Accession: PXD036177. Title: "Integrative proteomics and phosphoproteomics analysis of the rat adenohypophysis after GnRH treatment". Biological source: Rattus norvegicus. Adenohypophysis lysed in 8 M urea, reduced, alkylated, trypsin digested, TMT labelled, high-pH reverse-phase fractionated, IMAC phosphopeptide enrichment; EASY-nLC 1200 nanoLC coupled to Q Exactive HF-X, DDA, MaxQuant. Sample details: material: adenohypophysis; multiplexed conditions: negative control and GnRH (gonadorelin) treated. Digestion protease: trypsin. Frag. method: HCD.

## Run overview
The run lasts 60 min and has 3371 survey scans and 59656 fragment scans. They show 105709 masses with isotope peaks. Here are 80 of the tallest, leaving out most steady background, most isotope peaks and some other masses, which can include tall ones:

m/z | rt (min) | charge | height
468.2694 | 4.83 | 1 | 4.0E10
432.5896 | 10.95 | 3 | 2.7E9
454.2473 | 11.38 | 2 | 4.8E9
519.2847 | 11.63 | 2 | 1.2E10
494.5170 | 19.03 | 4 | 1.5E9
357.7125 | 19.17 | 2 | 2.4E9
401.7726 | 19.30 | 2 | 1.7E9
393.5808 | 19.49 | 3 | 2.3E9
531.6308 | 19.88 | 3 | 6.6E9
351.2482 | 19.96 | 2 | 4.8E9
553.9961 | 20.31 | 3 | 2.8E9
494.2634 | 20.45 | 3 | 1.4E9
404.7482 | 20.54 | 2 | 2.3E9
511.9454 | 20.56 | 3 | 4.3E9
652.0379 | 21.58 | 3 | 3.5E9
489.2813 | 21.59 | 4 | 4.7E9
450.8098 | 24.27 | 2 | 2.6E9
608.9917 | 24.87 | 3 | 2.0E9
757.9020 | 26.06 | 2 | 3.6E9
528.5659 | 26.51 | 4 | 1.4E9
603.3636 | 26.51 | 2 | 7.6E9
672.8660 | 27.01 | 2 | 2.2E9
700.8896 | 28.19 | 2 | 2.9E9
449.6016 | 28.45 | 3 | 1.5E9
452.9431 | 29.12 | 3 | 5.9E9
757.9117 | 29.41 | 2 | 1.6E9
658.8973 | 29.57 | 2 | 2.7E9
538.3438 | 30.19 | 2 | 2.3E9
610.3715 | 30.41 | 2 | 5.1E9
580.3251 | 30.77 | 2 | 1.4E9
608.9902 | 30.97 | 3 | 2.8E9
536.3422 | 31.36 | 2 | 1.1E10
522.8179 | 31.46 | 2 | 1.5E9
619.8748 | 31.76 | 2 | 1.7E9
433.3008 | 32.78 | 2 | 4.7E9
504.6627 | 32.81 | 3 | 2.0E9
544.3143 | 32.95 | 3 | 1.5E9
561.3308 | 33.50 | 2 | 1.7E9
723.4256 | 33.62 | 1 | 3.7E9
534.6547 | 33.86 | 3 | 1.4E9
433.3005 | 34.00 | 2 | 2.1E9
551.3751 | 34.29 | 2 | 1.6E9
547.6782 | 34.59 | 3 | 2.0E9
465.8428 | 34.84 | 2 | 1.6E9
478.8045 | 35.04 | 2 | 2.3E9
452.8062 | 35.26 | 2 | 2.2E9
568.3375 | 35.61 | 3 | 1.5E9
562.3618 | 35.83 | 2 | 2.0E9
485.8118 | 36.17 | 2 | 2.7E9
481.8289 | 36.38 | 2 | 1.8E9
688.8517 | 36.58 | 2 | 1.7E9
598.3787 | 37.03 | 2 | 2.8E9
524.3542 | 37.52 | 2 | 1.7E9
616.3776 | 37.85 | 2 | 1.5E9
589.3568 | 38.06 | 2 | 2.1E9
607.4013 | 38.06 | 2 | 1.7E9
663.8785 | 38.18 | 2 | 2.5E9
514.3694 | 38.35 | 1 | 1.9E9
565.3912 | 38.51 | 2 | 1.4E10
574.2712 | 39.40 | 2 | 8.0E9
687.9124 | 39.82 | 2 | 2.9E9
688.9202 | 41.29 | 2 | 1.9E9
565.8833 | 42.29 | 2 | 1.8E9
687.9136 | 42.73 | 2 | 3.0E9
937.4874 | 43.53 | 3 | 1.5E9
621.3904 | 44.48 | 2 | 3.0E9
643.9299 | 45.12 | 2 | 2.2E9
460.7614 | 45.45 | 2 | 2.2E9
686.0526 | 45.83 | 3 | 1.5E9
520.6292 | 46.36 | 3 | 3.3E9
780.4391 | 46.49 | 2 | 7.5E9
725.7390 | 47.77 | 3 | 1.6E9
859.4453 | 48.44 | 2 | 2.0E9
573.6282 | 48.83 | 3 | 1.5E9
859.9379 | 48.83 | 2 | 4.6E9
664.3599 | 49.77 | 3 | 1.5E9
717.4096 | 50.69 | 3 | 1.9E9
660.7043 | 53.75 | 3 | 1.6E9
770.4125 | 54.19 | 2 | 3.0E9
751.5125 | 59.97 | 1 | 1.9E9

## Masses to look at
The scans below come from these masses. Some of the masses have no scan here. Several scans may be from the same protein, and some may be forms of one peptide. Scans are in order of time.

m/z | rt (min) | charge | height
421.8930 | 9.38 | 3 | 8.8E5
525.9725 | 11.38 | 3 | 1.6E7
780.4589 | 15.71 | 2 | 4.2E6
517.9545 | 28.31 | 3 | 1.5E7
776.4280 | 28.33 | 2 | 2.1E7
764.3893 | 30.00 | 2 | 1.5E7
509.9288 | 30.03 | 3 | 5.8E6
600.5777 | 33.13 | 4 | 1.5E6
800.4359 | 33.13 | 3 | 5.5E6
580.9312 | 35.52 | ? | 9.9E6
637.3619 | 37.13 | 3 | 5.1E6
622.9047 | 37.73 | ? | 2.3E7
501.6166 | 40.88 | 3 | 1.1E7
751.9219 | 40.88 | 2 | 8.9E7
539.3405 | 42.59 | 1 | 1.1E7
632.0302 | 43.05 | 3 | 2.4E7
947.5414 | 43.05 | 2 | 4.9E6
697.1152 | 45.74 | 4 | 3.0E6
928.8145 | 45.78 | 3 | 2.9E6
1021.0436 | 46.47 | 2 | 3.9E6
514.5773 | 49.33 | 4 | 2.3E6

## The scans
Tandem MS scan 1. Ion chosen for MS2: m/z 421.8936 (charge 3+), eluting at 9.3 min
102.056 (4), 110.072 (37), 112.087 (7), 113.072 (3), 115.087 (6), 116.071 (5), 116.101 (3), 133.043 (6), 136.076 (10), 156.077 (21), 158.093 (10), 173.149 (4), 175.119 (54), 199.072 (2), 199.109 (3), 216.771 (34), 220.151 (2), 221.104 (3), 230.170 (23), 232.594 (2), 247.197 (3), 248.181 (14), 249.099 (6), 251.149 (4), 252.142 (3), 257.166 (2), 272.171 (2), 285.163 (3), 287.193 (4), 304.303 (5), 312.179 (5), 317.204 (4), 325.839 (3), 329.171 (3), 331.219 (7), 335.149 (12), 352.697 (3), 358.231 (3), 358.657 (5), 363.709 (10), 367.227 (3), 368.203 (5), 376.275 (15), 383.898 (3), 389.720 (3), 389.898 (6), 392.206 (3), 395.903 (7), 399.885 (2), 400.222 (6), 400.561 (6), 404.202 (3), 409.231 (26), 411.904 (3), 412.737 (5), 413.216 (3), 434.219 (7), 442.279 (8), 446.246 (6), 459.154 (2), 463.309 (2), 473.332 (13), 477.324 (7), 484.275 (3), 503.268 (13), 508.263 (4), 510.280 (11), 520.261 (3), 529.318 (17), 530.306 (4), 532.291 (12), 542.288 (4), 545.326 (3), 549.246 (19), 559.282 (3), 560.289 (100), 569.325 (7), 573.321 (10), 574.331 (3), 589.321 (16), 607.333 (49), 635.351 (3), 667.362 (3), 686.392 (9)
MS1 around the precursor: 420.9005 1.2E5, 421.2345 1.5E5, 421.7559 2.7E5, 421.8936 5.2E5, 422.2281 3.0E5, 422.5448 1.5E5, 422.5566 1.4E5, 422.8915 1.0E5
Rank 1: [TMT6plex]-SEGGPPTPHR
ID confidence: 0.99
Also possible: n/a
From: Palmitoyltransferase (Zdhhc8, A0ABK0LHP6)
Fragment assignments:
y1: 175.119
y2: 312.179
y3: 409.231
y4: 510.280
y5: 607.333
y6++: 352.697
b1: 317.204
b2: 446.246
b3: 503.268
b4: 560.289
y1-NH3: 158.093
y3-NH3: 392.206
y5-H2O: 589.321
a4: 532.291
internal PT: 199.109
Imm-E: 102.056
Imm-H: 110.072
Imm-R-NH3: 112.087
whole tag: 230.170

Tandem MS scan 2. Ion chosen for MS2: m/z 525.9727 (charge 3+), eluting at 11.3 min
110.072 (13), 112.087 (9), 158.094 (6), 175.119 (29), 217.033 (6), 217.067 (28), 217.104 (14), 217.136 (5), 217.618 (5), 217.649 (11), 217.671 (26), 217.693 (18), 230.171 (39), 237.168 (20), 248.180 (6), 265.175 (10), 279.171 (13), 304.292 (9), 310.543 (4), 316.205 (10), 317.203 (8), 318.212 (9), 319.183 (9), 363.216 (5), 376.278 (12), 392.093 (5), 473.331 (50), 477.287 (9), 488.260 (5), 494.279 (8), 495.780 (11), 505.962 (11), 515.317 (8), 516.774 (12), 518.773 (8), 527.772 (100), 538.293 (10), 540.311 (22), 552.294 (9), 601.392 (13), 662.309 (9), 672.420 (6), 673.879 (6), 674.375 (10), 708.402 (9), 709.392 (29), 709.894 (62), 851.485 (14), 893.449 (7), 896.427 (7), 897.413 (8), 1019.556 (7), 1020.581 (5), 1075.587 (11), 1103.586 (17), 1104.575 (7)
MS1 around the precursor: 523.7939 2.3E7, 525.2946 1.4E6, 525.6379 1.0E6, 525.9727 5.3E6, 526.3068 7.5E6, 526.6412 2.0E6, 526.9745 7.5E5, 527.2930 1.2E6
Rank 1: no confident match

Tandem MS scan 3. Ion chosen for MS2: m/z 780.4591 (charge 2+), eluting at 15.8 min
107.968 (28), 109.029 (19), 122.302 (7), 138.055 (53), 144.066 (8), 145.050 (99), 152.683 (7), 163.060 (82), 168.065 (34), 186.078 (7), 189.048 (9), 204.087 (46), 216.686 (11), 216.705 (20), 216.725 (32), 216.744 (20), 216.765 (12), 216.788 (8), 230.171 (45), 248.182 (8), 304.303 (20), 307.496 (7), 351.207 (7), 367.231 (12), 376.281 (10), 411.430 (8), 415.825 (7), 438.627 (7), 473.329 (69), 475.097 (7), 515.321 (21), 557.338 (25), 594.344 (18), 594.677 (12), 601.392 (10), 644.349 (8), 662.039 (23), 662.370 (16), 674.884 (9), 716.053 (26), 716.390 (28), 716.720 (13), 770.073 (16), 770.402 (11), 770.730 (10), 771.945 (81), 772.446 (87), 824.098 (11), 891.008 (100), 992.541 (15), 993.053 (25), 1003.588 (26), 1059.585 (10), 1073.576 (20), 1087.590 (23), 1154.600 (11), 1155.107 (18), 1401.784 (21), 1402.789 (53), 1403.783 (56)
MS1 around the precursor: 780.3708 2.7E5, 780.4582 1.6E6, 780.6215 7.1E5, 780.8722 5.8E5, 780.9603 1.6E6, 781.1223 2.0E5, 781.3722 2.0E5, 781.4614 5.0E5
Rank 1: [TMT6plex]-GNRPAYAGAPK[TMT6plex]
ID confidence: 0.45
Also possible: none of these (0.55)
From: Lupus La protein homolog (Ssb, P38656), if the peptide is right
Fragment assignments:
y1: 376.281
y2: 473.329
y4: 601.392
y8: 1003.588
b3: 557.338
b9: 1087.590
precursor-NH3++: 771.945
whole tag: 230.171
precursor-NH3++ iso1: 772.446

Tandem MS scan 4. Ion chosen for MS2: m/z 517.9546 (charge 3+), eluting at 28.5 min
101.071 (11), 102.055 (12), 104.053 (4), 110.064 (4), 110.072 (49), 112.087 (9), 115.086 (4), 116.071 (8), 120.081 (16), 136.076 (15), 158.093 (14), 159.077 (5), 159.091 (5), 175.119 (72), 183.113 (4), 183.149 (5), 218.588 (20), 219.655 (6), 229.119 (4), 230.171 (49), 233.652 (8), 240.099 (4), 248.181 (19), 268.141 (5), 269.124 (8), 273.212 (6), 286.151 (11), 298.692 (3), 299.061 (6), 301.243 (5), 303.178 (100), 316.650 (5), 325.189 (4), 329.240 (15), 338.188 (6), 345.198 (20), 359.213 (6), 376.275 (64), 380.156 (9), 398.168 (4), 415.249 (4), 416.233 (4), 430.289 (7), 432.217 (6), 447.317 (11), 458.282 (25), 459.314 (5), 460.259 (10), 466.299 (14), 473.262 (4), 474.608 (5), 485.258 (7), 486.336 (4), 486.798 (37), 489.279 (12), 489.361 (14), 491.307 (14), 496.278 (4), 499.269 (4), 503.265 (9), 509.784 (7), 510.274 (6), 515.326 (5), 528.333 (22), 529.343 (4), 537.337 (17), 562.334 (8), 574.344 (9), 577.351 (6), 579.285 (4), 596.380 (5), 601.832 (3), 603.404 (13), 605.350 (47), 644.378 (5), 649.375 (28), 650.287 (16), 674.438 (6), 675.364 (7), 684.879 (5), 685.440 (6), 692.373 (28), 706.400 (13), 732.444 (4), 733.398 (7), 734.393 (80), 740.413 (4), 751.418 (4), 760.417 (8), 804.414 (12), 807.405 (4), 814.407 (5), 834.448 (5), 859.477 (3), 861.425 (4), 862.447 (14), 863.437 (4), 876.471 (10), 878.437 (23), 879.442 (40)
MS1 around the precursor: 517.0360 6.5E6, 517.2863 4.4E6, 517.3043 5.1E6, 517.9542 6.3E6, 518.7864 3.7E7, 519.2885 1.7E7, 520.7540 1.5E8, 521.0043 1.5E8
Rank 1: [TMT6plex]-ANLM[Oxidation]EVSADK[TMT6plex]
ID confidence: 0.90
Also possible: n/a
From: Lupus La protein homolog (Ssb, P38656)
Fragment assignments:
y1: 376.275
y2: 491.307
y3: 562.334
y4: 649.375
y4++: 325.189
b2: 415.249
b3: 528.333
b4: 675.364
b5: 804.414
y6-H2O: 859.477
b5-CH4SO: 740.413
a1: 273.212
Imm-E: 102.055
Imm-M: 104.053
whole tag: 230.171

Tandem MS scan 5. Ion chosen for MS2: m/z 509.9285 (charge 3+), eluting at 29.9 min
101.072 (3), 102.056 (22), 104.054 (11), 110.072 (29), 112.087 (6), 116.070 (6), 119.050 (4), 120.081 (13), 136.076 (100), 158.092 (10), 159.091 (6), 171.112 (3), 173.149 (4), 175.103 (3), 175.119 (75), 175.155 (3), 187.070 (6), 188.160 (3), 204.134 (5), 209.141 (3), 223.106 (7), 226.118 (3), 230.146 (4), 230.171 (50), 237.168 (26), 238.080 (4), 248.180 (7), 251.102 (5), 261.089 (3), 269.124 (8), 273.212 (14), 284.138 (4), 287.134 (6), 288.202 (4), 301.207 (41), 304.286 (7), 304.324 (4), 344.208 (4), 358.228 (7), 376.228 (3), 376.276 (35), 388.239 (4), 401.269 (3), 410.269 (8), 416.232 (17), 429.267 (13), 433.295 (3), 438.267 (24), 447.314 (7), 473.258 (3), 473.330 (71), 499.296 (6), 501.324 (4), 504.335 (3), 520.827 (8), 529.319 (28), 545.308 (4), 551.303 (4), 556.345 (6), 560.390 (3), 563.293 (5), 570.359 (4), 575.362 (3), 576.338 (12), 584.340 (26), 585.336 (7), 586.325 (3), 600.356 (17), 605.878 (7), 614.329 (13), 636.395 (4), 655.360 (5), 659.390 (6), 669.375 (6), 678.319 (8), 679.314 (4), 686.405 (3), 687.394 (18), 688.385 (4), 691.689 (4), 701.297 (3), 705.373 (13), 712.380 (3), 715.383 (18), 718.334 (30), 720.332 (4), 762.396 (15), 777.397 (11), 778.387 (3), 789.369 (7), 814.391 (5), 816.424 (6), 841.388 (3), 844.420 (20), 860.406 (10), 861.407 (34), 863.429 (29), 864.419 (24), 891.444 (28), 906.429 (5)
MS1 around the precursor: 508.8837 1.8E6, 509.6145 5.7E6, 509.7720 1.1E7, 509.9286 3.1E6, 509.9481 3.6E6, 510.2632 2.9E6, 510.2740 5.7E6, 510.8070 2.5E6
Rank 1: [TMT6plex]-GELASYDM[Oxidation]QLR
ID confidence: 0.99
Also possible: n/a
From: Isocitrate dehydrogenase [NAD] subunit beta, mitochondrial (Idh3B, Q68FX0)
Fragment assignments:
y1: 175.119
y2: 288.202
y4: 563.293
y5: 678.319
y6: 841.388
b2: 416.232
b3: 529.319
b4: 600.356
b5: 687.394
y1-NH3: 158.092
y4-CH4SO: 499.296
y5-CH4SO: 614.329
y7-CH4SO: 864.419
b5-H2O: 669.375
a2: 388.239
a3: 501.324
a5: 659.390
Imm-Q: 101.072
Imm-E: 102.056
Imm-M: 104.054
Imm-R-NH3: 112.087
Imm-Y: 136.076
whole tag: 230.171
Apparently also in the isolation window: [TMT6plex]-QAFEGEYPK[TMT6plex]/3 at m/z 509.62, with y1 376.276, b2 429.267, y2 473.330, b3 576.338, y3 636.395, b4 705.373, b5 762.396, b6 891.444

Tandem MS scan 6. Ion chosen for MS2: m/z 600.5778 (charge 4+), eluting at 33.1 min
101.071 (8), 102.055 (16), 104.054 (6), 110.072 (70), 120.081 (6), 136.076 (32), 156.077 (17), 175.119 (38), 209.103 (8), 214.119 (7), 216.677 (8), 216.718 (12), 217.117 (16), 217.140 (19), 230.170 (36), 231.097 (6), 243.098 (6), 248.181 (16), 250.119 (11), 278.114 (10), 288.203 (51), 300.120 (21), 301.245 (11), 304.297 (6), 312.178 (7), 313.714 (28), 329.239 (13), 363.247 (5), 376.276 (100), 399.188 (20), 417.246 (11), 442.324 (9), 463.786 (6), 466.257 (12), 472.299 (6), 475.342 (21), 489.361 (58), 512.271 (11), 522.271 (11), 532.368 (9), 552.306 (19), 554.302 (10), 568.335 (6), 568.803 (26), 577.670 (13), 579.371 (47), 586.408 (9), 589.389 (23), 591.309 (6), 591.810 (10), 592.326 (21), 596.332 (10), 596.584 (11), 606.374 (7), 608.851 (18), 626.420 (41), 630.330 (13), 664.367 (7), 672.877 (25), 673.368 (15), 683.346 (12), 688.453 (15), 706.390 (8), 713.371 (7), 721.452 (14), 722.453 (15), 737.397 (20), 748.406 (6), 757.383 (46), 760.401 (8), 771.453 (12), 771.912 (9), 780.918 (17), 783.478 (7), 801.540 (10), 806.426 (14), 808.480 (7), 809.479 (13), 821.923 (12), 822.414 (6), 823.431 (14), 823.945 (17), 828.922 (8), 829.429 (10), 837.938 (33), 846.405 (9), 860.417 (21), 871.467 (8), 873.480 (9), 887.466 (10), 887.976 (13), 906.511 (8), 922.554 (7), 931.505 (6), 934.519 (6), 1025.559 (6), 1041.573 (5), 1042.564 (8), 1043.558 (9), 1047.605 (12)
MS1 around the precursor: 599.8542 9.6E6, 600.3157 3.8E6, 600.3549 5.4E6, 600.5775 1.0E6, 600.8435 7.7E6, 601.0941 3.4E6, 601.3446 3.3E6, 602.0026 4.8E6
Rank 1: [TMT6plex]-STPDTELVNVAHSNTEVK[TMT6plex]
ID confidence: 0.90
Also possible: n/a
From: Cyclin-dependent kinase 12 (Cdk12, Q3MJK5)
Fragment assignments:
y1: 376.276
y2: 475.342
y6: 906.511
y7: 1043.558
y10++: 664.367
b4: 630.330
b6: 860.417
y7-H2O: 1025.559
b5-H2O: 713.371
Imm-E: 102.055
Imm-H: 110.072
whole tag: 230.170

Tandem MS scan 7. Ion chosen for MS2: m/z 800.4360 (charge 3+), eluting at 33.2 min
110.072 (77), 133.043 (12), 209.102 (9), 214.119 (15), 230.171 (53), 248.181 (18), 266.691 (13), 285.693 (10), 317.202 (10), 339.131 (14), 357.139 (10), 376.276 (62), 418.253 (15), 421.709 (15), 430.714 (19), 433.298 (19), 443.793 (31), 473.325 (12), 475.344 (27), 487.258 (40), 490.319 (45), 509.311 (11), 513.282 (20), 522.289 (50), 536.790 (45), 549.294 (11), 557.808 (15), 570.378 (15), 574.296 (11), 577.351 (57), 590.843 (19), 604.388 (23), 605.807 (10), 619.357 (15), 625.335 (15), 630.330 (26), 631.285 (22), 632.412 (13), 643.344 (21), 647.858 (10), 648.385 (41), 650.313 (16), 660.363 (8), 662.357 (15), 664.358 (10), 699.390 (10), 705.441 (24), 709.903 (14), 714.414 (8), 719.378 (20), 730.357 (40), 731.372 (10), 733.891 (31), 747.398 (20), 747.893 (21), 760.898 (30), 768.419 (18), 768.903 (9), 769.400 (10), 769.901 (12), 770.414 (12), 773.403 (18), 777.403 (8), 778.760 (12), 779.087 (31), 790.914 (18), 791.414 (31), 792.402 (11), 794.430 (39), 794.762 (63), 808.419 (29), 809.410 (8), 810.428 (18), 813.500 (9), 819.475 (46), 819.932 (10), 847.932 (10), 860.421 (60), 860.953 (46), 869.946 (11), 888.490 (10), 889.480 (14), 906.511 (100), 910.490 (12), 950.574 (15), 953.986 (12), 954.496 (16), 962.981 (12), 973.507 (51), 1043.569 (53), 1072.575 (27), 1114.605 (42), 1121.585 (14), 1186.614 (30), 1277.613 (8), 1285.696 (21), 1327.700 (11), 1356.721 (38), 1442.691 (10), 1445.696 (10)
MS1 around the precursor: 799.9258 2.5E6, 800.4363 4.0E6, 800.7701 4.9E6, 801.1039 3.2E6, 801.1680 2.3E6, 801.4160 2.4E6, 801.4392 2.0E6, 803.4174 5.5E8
Same neutral mass as scan 6, in a different charge state and at about the same time. Shared peaks include that scan's b4, b6, y1, y2, y6, y7 and y10++.
Rank 1: [TMT6plex]-STPDTELVNVAHSNTEVK[TMT6plex]
ID confidence: 0.99
Also possible: n/a
From: Cyclin-dependent kinase 12 (Cdk12, Q3MJK5)
Fragment assignments:
y1: 376.276
y2: 475.344
y3: 604.388
y4: 705.441
y5: 819.475
y6: 906.511
y7: 1043.569
y7++: 522.289
y8: 1114.605
y8++: 557.808
y10++: 664.358
b1: 317.202
b2: 418.253
b4: 630.330
b5: 731.372
b6: 860.421
b7: 973.507
b8: 1072.575
b9: 1186.614
b10: 1285.696
b11: 1356.721
b12++: 747.398
b13++: 790.914
b14++: 847.932
b16++: 962.981
y6-H2O: 888.490
y6-NH3: 889.480
y7-H2O++: 513.282
y8-NH3++: 549.294
precursor-H2O+++: 794.430
precursor-NH3+++: 794.762
internal AH: 209.102
internal VN: 214.119
Imm-H: 110.072
whole tag: 230.171
b12++ iso1: 747.893
b13++ iso1: 791.414

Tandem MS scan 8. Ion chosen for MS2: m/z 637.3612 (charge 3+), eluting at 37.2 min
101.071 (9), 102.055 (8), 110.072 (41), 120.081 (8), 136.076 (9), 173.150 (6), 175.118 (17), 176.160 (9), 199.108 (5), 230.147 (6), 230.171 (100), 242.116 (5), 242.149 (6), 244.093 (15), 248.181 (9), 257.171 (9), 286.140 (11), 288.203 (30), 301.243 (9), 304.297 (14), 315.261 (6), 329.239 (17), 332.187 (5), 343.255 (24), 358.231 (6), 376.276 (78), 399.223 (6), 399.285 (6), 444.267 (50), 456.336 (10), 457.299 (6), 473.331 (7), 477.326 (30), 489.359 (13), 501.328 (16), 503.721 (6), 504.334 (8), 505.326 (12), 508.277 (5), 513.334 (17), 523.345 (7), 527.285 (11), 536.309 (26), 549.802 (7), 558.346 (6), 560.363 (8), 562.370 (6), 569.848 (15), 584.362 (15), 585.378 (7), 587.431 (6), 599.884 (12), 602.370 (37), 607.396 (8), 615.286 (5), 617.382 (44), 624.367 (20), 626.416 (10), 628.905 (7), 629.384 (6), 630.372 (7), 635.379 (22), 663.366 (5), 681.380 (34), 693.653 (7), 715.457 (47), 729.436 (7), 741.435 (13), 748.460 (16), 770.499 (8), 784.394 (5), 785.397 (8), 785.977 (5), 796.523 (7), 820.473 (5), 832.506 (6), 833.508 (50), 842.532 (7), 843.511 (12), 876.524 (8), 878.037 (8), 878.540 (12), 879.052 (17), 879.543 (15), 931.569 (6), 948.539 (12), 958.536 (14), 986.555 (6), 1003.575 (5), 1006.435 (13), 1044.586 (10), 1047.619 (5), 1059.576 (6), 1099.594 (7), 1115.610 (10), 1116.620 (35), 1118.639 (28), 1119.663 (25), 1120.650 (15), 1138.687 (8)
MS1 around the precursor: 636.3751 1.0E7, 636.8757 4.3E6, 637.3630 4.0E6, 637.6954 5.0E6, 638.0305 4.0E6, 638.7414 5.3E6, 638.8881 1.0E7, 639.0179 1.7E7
Rank 1: [TMT6plex]-GTITIQDTGIGM[Oxidation]TK[TMT6plex]
ID confidence: 0.99
Also possible: n/a
From: Heat shock protein 75 kDa, mitochondrial (Trap1, Q5XHZ0)
Fragment assignments:
y1: 376.276
y2: 477.326
y3: 624.367
y4: 681.380
b3: 501.328
b4: 602.370
b5: 715.457
b6: 843.511
b7: 958.536
b8: 1059.576
b9: 1116.620
y3-CH4SO: 560.363
y4-CH4SO: 617.382
y4-H2O: 663.366
y4-H2O++: 332.187
b4-H2O: 584.362
b9-NH3: 1099.594
a3: 473.331
Imm-Q: 101.071
whole tag: 230.171

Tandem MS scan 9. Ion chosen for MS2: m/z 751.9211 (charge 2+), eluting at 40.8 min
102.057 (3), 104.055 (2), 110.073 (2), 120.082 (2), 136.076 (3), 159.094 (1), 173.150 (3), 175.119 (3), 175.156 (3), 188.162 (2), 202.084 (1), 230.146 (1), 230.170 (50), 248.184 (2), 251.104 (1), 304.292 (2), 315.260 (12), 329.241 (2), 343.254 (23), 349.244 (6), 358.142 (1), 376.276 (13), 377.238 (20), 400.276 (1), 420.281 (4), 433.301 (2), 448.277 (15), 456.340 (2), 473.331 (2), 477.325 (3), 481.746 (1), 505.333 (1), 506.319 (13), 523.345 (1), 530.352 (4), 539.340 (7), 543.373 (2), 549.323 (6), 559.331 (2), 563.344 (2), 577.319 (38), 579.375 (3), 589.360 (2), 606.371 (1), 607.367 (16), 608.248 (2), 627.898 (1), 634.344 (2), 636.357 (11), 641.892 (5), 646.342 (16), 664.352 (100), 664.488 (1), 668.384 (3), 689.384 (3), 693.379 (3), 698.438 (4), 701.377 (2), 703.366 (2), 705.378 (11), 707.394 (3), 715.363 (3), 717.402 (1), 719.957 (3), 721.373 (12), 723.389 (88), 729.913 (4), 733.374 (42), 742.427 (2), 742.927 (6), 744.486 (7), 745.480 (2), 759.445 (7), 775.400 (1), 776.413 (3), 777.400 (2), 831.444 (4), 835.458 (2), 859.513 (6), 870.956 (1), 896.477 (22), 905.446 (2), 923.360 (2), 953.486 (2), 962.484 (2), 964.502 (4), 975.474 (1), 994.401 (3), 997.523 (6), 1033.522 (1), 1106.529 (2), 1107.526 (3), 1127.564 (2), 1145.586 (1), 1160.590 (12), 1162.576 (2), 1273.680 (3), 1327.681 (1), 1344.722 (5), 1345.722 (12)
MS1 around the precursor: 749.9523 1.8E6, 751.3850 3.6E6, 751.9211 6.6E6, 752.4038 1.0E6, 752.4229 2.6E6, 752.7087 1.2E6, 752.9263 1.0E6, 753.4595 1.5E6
Rank 1: [TMT6plex]-IYTPMEYK[TMT6plex]
ID confidence: 0.99
Also possible: n/a
From: Isocitrate dehydrogenase [NAD] subunit beta, mitochondrial (Idh3B, Q68FX0)
Fragment assignments:
y1: 376.276
y2: 539.340
y3: 668.384
y5: 896.477
y6: 997.523
y7: 1160.590
b1: 343.254
b2: 506.319
b3: 607.367
b5: 835.458
b6: 964.502
b7: 1127.564
b3-H2O: 589.360
a1: 315.260
a3: 579.375
internal PME: 358.142
Imm-M: 104.055
Imm-Y: 136.076
whole tag: 230.170
Apparently also in the isolation window: [TMT6plex]-LLSTDPVTAK[TMT6plex]/2 at m/z 751.96, with b2 456.340, b3 543.373, y5 744.486, b5 759.445, y6 859.513

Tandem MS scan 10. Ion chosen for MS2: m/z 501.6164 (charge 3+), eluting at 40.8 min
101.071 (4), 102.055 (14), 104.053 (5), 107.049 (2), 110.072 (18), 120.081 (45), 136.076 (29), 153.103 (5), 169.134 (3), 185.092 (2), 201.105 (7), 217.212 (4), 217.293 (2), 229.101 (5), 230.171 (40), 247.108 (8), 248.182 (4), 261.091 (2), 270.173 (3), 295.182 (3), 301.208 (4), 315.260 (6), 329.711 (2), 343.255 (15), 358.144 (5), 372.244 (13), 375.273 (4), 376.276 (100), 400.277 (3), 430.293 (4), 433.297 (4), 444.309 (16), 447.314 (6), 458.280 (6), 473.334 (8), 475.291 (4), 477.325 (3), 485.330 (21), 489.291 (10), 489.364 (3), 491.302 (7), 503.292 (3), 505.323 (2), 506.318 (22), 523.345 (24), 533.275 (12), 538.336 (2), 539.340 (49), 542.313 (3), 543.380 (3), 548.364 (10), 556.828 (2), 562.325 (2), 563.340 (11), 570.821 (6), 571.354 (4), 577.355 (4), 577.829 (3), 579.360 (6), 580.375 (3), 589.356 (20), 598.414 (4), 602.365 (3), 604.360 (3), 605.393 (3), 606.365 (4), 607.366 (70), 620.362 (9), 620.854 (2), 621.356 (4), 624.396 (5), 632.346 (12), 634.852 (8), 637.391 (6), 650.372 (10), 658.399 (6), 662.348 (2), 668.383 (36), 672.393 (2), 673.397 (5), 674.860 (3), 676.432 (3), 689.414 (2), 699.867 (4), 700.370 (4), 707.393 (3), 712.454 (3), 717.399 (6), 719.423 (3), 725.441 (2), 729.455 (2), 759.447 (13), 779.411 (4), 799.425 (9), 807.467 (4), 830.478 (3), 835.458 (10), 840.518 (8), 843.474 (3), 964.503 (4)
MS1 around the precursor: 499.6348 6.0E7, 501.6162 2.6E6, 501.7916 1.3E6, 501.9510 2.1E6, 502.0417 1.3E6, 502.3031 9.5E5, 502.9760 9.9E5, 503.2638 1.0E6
The same neutral mass as scan 9, in a different charge state and at about the same time. Shared peaks include that scan's b1, b2, b3, b5, b6, y1, y2 and y3.
Rank 1: [TMT6plex]-IYTPMEYK[TMT6plex]
ID confidence: 0.99
Also possible: n/a
From: Isocitrate dehydrogenase [NAD] subunit beta, mitochondrial (Idh3B, Q68FX0)
Fragment assignments:
y1: 376.276
y2: 539.340
y2++: 270.173
y3: 668.383
y4: 799.425
b1: 343.255
b2: 506.318
b3: 607.366
b5: 835.458
b6: 964.503
y3-H2O: 650.372
b3-H2O: 589.356
a1: 315.260
a5: 807.467
internal PM-CO: 201.105
internal PM: 229.101
internal ME: 261.091
internal PME: 358.144
Imm-E: 102.055
Imm-M: 104.053
Imm-Y: 136.076
whole tag: 230.171
Apparently also in the isolation window: [TMT6plex]-AALLNQHYQVNFK[TMT6plex]/4 at m/z 501.79, with b2 372.244, b3 485.330, y2 523.345, b4 598.414, y3 637.391, b5 712.454, b6 840.518

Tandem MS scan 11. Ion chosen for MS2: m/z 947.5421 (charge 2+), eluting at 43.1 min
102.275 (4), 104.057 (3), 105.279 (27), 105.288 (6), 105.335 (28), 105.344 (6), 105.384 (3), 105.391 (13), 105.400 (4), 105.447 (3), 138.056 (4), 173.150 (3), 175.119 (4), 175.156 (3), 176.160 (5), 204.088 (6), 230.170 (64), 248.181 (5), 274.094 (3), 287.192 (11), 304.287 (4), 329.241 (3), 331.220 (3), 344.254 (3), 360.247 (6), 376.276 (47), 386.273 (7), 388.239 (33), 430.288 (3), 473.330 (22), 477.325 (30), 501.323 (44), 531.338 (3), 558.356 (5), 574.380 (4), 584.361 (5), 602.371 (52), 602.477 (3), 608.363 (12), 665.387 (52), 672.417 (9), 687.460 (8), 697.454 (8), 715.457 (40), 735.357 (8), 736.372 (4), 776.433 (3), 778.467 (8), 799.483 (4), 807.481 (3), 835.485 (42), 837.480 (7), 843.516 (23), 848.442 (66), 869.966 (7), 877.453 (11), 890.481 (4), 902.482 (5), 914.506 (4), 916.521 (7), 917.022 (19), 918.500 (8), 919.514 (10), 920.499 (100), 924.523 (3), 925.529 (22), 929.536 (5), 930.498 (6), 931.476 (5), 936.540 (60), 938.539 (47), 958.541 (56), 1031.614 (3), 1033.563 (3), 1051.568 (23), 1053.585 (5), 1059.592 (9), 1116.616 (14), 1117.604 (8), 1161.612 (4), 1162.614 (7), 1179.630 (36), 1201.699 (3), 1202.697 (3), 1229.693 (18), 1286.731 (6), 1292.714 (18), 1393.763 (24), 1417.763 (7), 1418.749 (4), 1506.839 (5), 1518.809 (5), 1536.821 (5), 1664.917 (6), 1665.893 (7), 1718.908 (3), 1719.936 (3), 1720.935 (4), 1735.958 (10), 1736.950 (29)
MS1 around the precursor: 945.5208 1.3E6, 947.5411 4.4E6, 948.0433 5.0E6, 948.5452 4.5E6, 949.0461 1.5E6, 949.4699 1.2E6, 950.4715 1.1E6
Relative to scan 8, this peptide measures about 15.99 Da lighter. The peaks in common include that scan's b4, b5, b6, b7, b8, b9, y1 and y2. Shifted by that mass: that scan's y3 to 608.363, y4 to 665.387.
Rank 1: [TMT6plex]-GTITIQDTGIGMTK[TMT6plex]
ID confidence: 0.99
Also possible: n/a
From: Heat shock protein 75 kDa, mitochondrial (Trap1, Q5XHZ0)
Fragment assignments:
y1: 376.276
y2: 477.325
y3: 608.363
y4: 665.387
y5: 778.467
y6: 835.485
y7: 936.540
y8: 1051.568
y9: 1179.630
y10: 1292.714
y11: 1393.763
y12: 1506.839
b1: 287.192
b2: 388.239
b3: 501.323
b4: 602.371
b5: 715.457
b6: 843.516
b7: 958.541
b8: 1059.592
b9: 1116.616
b10: 1229.693
b11: 1286.731
b12: 1417.763
b13: 1518.809
y7-NH3: 919.514
y8-H2O: 1033.563
y9-H2O: 1161.612
y9-NH3: 1162.614
b4-H2O: 584.361
b5-H2O: 697.454
a2: 360.247
a3: 473.330
a4: 574.380
a5: 687.460
a10: 1201.699
precursor-H2O++: 938.539
whole tag: 230.170
a10 iso1: 1202.697

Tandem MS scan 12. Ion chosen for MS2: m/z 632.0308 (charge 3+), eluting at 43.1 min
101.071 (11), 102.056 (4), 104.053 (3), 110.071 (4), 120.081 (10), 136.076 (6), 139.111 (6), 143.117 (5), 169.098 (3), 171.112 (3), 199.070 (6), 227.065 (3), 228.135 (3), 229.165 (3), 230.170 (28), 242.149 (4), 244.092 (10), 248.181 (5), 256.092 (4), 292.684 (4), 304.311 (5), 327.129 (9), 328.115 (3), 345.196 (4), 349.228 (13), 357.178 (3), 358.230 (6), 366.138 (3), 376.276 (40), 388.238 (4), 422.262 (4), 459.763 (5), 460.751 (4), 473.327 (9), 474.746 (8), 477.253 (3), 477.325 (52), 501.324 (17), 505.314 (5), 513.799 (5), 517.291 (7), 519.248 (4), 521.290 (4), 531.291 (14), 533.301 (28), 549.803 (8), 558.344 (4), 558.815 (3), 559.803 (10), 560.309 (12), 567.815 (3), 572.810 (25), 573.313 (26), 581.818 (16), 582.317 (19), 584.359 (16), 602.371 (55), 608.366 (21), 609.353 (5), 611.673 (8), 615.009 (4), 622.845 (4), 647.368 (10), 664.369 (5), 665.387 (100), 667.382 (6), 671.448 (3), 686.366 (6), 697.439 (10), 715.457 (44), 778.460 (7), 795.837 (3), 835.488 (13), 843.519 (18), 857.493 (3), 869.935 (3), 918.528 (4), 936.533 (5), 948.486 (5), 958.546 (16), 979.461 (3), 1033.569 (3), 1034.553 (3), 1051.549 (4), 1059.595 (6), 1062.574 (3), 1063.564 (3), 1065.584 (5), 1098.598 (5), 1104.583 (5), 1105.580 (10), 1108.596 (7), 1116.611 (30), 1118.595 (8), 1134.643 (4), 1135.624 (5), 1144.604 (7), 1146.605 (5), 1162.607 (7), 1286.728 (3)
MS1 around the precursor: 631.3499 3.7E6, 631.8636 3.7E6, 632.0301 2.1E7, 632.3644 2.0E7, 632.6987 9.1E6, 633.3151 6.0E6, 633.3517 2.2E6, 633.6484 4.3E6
The same neutral mass as scan 11, in a different charge state and at about the same time. The peaks in common include scan 11's y1, y2, y3, y4, y5, y6, y7 and y8.
Rank 1: [TMT6plex]-GTITIQDTGIGMTK[TMT6plex]
ID confidence: 0.99
Also possible: n/a
From: Heat shock protein 75 kDa, mitochondrial (Trap1, Q5XHZ0)
Fragment assignments:
y1: 376.276
y2: 477.325
y3: 608.366
y4: 665.387
y5: 778.460
y6: 835.488
y7: 936.533
y8: 1051.549
b2: 388.238
b3: 501.324
b4: 602.371
b5: 715.457
b6: 843.519
b7: 958.546
b8: 1059.595
b9: 1116.611
b11: 1286.728
y4-H2O: 647.368
y7-H2O: 918.528
y7-H2O++: 459.763
y8-H2O: 1033.569
y8-NH3: 1034.553
y8-H2O++: 517.291
y9-NH3: 1162.607
b4-H2O: 584.359
b5-H2O: 697.439
b9-H2O: 1098.598
a3: 473.327
internal GI-CO: 143.117
internal GI: 171.112
internal GIG: 228.135
internal IQ: 242.149
internal QD: 244.092
internal IQD: 357.178
Imm-Q: 101.071
Imm-M: 104.053
whole tag: 230.170

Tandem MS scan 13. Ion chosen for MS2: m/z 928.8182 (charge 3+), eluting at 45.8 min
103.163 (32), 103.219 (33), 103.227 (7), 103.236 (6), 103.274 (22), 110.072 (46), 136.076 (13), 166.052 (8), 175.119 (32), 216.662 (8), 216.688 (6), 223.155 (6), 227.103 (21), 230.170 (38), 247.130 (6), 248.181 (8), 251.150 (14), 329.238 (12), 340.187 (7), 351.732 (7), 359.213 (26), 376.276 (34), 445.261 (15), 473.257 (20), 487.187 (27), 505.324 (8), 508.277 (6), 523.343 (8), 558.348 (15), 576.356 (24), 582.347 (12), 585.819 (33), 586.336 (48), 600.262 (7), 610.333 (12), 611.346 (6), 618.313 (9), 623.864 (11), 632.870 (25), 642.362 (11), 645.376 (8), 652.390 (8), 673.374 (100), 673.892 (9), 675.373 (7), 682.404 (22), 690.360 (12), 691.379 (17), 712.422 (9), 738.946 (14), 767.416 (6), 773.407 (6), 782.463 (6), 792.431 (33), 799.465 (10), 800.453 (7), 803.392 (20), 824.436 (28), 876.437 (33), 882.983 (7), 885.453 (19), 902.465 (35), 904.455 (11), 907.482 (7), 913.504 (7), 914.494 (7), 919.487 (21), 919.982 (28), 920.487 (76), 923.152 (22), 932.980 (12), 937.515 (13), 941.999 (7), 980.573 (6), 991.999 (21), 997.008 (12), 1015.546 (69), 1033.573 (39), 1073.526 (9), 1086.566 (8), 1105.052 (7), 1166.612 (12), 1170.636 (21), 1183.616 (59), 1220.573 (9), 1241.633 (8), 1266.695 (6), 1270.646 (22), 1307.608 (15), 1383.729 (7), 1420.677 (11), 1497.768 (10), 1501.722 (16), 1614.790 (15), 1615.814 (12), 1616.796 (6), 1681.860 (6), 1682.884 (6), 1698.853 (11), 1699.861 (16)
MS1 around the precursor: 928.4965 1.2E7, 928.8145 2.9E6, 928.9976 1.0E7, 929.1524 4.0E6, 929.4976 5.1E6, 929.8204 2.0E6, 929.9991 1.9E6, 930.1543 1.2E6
Rank 1: [TMT6plex]-VC[Carbamidomethyl]EGQVLPEMEIHLQTDAEK[TMT6plex]
ID confidence: 0.99
Also possible: n/a
From: Heat shock protein 75 kDa, mitochondrial (Trap1, Q5XHZ0)
Fragment assignments:
y1: 376.276
y2: 505.324
y3: 576.356
y4: 691.379
y5: 792.431
y6: 920.487
y7: 1033.573
y8: 1170.636
y8++: 585.819
y9++: 642.362
y13++: 885.453
y14++: 941.999
b1: 329.238
b3: 618.313
b5: 803.392
b6: 902.465
b7: 1015.546
b9: 1241.633
b11: 1501.722
b13++: 876.437
b14++: 932.980
b15++: 997.008
b17++: 1105.052
y3-H2O: 558.348
y4-H2O: 673.374
y9-NH3: 1266.695
internal IH-CO: 223.155
internal PE: 227.103
internal IH: 251.150
internal LPE: 340.187
internal PEME: 487.187
Imm-H: 110.072
whole tag: 230.170
Apparently also in the isolation window: [TMT6plex]-ENLSPPLGEC[Carbamidomethyl]LLER/2 at m/z 928.50, with y1 175.119, b2 473.257, b3 586.336, y5 690.360, y9 1086.566, y10 1183.616, y11 1270.646, y12 1383.729, y13 1497.768, b13 1681.860

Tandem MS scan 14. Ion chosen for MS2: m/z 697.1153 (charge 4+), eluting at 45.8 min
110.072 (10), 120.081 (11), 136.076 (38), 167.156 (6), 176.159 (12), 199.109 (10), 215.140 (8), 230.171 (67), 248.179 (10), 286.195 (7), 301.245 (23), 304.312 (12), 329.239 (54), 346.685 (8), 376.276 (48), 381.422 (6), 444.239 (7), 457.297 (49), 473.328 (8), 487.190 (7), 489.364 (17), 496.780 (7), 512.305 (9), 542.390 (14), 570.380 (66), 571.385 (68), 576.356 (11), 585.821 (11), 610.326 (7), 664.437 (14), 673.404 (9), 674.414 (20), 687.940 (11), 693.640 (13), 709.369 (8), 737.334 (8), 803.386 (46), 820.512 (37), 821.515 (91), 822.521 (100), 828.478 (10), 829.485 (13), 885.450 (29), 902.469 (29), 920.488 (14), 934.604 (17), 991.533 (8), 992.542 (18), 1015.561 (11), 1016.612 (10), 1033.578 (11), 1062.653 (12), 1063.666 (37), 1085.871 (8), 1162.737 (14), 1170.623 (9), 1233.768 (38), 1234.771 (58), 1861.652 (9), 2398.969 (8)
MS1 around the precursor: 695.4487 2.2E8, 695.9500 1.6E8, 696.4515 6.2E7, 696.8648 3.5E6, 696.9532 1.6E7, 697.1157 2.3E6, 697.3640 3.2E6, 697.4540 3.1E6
Rank 1: [TMT6plex]-VC[Carbamidomethyl]EGQVLPEMEIHLQTDAEK[TMT6plex] via the M+1 peak
ID confidence: 0.90
Also possible: n/a
From: Heat shock protein 75 kDa, mitochondrial (Trap1, Q5XHZ0)
Fragment assignments:
y1: 376.276
y3: 576.356
y6: 920.488
y7: 1033.578
y8: 1170.623
y8++: 585.821
y13++: 885.450
y15++: 991.533
b1: 329.239
b5: 803.386
b6: 902.469
b7: 1015.561
a1: 301.245
internal PEME: 487.190
internal PEMEIH: 737.334
Imm-H: 110.072
whole tag: 230.171

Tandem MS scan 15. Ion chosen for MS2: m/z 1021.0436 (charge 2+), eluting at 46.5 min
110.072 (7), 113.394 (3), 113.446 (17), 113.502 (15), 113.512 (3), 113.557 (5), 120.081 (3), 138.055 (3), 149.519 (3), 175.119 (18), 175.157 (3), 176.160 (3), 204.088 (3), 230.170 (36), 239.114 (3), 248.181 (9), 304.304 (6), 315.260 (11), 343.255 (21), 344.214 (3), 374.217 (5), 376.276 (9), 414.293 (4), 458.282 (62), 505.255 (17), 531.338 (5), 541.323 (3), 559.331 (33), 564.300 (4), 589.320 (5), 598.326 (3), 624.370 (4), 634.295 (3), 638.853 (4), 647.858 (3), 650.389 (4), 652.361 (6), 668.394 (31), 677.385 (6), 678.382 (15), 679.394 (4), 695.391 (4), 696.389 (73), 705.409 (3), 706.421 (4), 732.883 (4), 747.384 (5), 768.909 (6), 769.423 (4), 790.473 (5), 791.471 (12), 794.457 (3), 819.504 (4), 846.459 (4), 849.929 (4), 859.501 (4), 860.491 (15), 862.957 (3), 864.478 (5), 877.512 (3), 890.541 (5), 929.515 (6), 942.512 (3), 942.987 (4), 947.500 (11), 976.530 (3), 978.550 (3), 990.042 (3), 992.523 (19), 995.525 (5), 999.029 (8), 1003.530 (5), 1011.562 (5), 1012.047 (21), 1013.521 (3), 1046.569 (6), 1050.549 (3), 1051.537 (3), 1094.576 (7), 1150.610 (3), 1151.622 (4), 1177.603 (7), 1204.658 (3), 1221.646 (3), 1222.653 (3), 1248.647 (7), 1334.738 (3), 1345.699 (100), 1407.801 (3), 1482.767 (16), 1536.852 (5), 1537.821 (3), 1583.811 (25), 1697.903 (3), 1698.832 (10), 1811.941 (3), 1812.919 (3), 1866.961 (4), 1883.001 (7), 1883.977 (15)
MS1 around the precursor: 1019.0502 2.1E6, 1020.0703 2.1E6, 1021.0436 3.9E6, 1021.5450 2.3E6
Rank 1: [TMT6plex]-LDTHPAMVTVLEMGAAR
ID confidence: 0.99
Also possible: n/a
From: Heat shock protein 75 kDa, mitochondrial (Trap1, Q5XHZ0)
Fragment assignments:
y1: 175.119
y4: 374.217
y5: 505.255
y6: 634.295
y7: 747.384
y8: 846.459
y9: 947.500
y10: 1046.569
y11: 1177.603
y12: 1248.647
y13: 1345.699
y14: 1482.767
y15: 1583.811
y16: 1698.832
y16++: 849.929
b1: 343.255
b2: 458.282
b3: 559.331
b4: 696.389
b6: 864.478
b7: 995.525
b8: 1094.576
b9++: 598.326
b10++: 647.858
b11: 1407.801
b12: 1536.852
b12++: 768.909
b14++: 862.957
b16: 1866.961
y14-H2O++: 732.883
b3-H2O: 541.323
b4-H2O: 678.382
b9-H2O++: 589.320
b10-H2O++: 638.853
b11-H2O++: 695.391
a1: 315.260
a3: 531.338
a4: 668.394
precursor-H2O++: 1012.047
internal TH: 239.114
Imm-H: 110.072
whole tag: 230.170

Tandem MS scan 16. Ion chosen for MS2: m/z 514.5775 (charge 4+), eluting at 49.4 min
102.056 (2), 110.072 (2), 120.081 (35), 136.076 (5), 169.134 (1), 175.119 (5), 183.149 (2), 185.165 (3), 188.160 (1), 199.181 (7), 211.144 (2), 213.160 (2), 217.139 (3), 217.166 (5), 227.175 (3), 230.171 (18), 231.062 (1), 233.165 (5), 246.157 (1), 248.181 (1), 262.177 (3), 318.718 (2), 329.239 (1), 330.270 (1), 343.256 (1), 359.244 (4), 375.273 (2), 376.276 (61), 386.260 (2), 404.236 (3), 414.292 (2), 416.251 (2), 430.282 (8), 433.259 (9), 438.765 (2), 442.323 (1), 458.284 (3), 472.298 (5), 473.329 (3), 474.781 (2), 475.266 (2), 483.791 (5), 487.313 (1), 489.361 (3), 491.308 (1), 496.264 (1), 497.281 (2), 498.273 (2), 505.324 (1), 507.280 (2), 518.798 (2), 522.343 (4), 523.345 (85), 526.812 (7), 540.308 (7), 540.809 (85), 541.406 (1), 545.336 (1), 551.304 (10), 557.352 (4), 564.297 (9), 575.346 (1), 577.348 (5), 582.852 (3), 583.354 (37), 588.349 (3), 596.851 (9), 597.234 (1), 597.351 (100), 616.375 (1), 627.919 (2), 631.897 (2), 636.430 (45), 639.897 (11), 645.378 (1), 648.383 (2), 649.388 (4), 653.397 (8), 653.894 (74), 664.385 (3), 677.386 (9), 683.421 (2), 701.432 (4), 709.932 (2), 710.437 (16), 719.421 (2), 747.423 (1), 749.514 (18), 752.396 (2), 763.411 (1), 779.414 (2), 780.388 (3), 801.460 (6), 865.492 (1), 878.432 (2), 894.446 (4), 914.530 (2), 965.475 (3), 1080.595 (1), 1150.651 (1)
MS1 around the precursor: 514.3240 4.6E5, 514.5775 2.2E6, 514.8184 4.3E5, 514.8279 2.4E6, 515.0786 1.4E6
Rank 1: [TMT6plex]-YK[TMT6plex]DTNLLILFK[TMT6plex]
ID confidence: 0.99
Also possible: n/a
From: Lupus La protein homolog (Ssb, P38656)
Fragment assignments:
y1: 376.276
y2: 523.345
y2++: 262.177
y3: 636.430
y3++: 318.718
y4: 749.514
y9++: 653.397
b3++: 433.259
b4++: 483.791
b5++: 540.809
b6++: 597.351
b7++: 653.894
b8++: 710.437
b4-H2O++: 474.781
b6-H2O++: 588.349
b7-NH3++: 645.378
b8-H2O++: 701.432
internal LL-CO: 199.181
internal LL: 227.175
Imm-F: 120.081
Imm-Y: 136.076
whole tag: 230.171

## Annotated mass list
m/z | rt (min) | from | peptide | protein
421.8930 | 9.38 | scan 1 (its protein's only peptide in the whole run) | [TMT6plex]-SEGGPPTPHR | Zdhhc8 (rests on one peptide)
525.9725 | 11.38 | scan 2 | unknown | -
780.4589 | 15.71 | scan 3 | [TMT6plex]-GNRPAYAGAPK[TMT6plex] (only a guess) | Ssb, if the peptide is right
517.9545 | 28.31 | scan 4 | [TMT6plex]-ANLM[Oxidation]EVSADK[TMT6plex] | Ssb
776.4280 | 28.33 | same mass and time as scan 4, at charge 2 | [TMT6plex]-ANLM[Oxidation]EVSADK[TMT6plex] | Ssb
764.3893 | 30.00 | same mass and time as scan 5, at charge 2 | [TMT6plex]-GELASYDM[Oxidation]QLR | Idh3B
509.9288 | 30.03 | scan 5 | [TMT6plex]-GELASYDM[Oxidation]QLR | Idh3B
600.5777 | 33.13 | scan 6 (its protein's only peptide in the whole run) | [TMT6plex]-STPDTELVNVAHSNTEVK[TMT6plex] | Cdk12 (rests on one peptide)
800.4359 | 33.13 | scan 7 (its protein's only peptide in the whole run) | [TMT6plex]-STPDTELVNVAHSNTEVK[TMT6plex] | Cdk12 (rests on one peptide)
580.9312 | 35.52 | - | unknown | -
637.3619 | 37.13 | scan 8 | [TMT6plex]-GTITIQDTGIGM[Oxidation]TK[TMT6plex] | Trap1
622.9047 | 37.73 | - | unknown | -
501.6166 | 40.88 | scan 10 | [TMT6plex]-IYTPMEYK[TMT6plex] | Idh3B
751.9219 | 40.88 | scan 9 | [TMT6plex]-IYTPMEYK[TMT6plex] | Idh3B
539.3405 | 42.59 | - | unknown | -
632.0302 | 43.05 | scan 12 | [TMT6plex]-GTITIQDTGIGMTK[TMT6plex] | Trap1
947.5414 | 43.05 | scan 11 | [TMT6plex]-GTITIQDTGIGMTK[TMT6plex] | Trap1
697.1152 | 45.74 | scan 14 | [TMT6plex]-VC[Carbamidomethyl]EGQVLPEMEIHLQTDAEK[TMT6plex] via the M+1 peak | Trap1
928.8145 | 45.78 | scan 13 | [TMT6plex]-VC[Carbamidomethyl]EGQVLPEMEIHLQTDAEK[TMT6plex] | Trap1
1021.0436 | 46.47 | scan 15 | [TMT6plex]-LDTHPAMVTVLEMGAAR | Trap1
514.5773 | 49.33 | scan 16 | [TMT6plex]-YK[TMT6plex]DTNLLILFK[TMT6plex] | Ssb

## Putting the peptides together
- Scans 4 and 16: 2 peptides of Lupus La protein homolog (Ssb, P38656). These scans cover residues 77-86 and 175-185 of its 415 residues. Scan 3 may belong here too.
- Scans 5, 9 and 10: 2 peptides of Isocitrate dehydrogenase [NAD] subunit beta, mitochondrial (Idh3B, Q68FX0). These scans cover residues 115-133 of its 385 residues.
- Scans 8, 11, 12, 13, 14 and 15: 3 peptides of Heat shock protein 75 kDa, mitochondrial (Trap1, Q5XHZ0). These scans cover residues 134-167 and 605-621 of its 706 residues.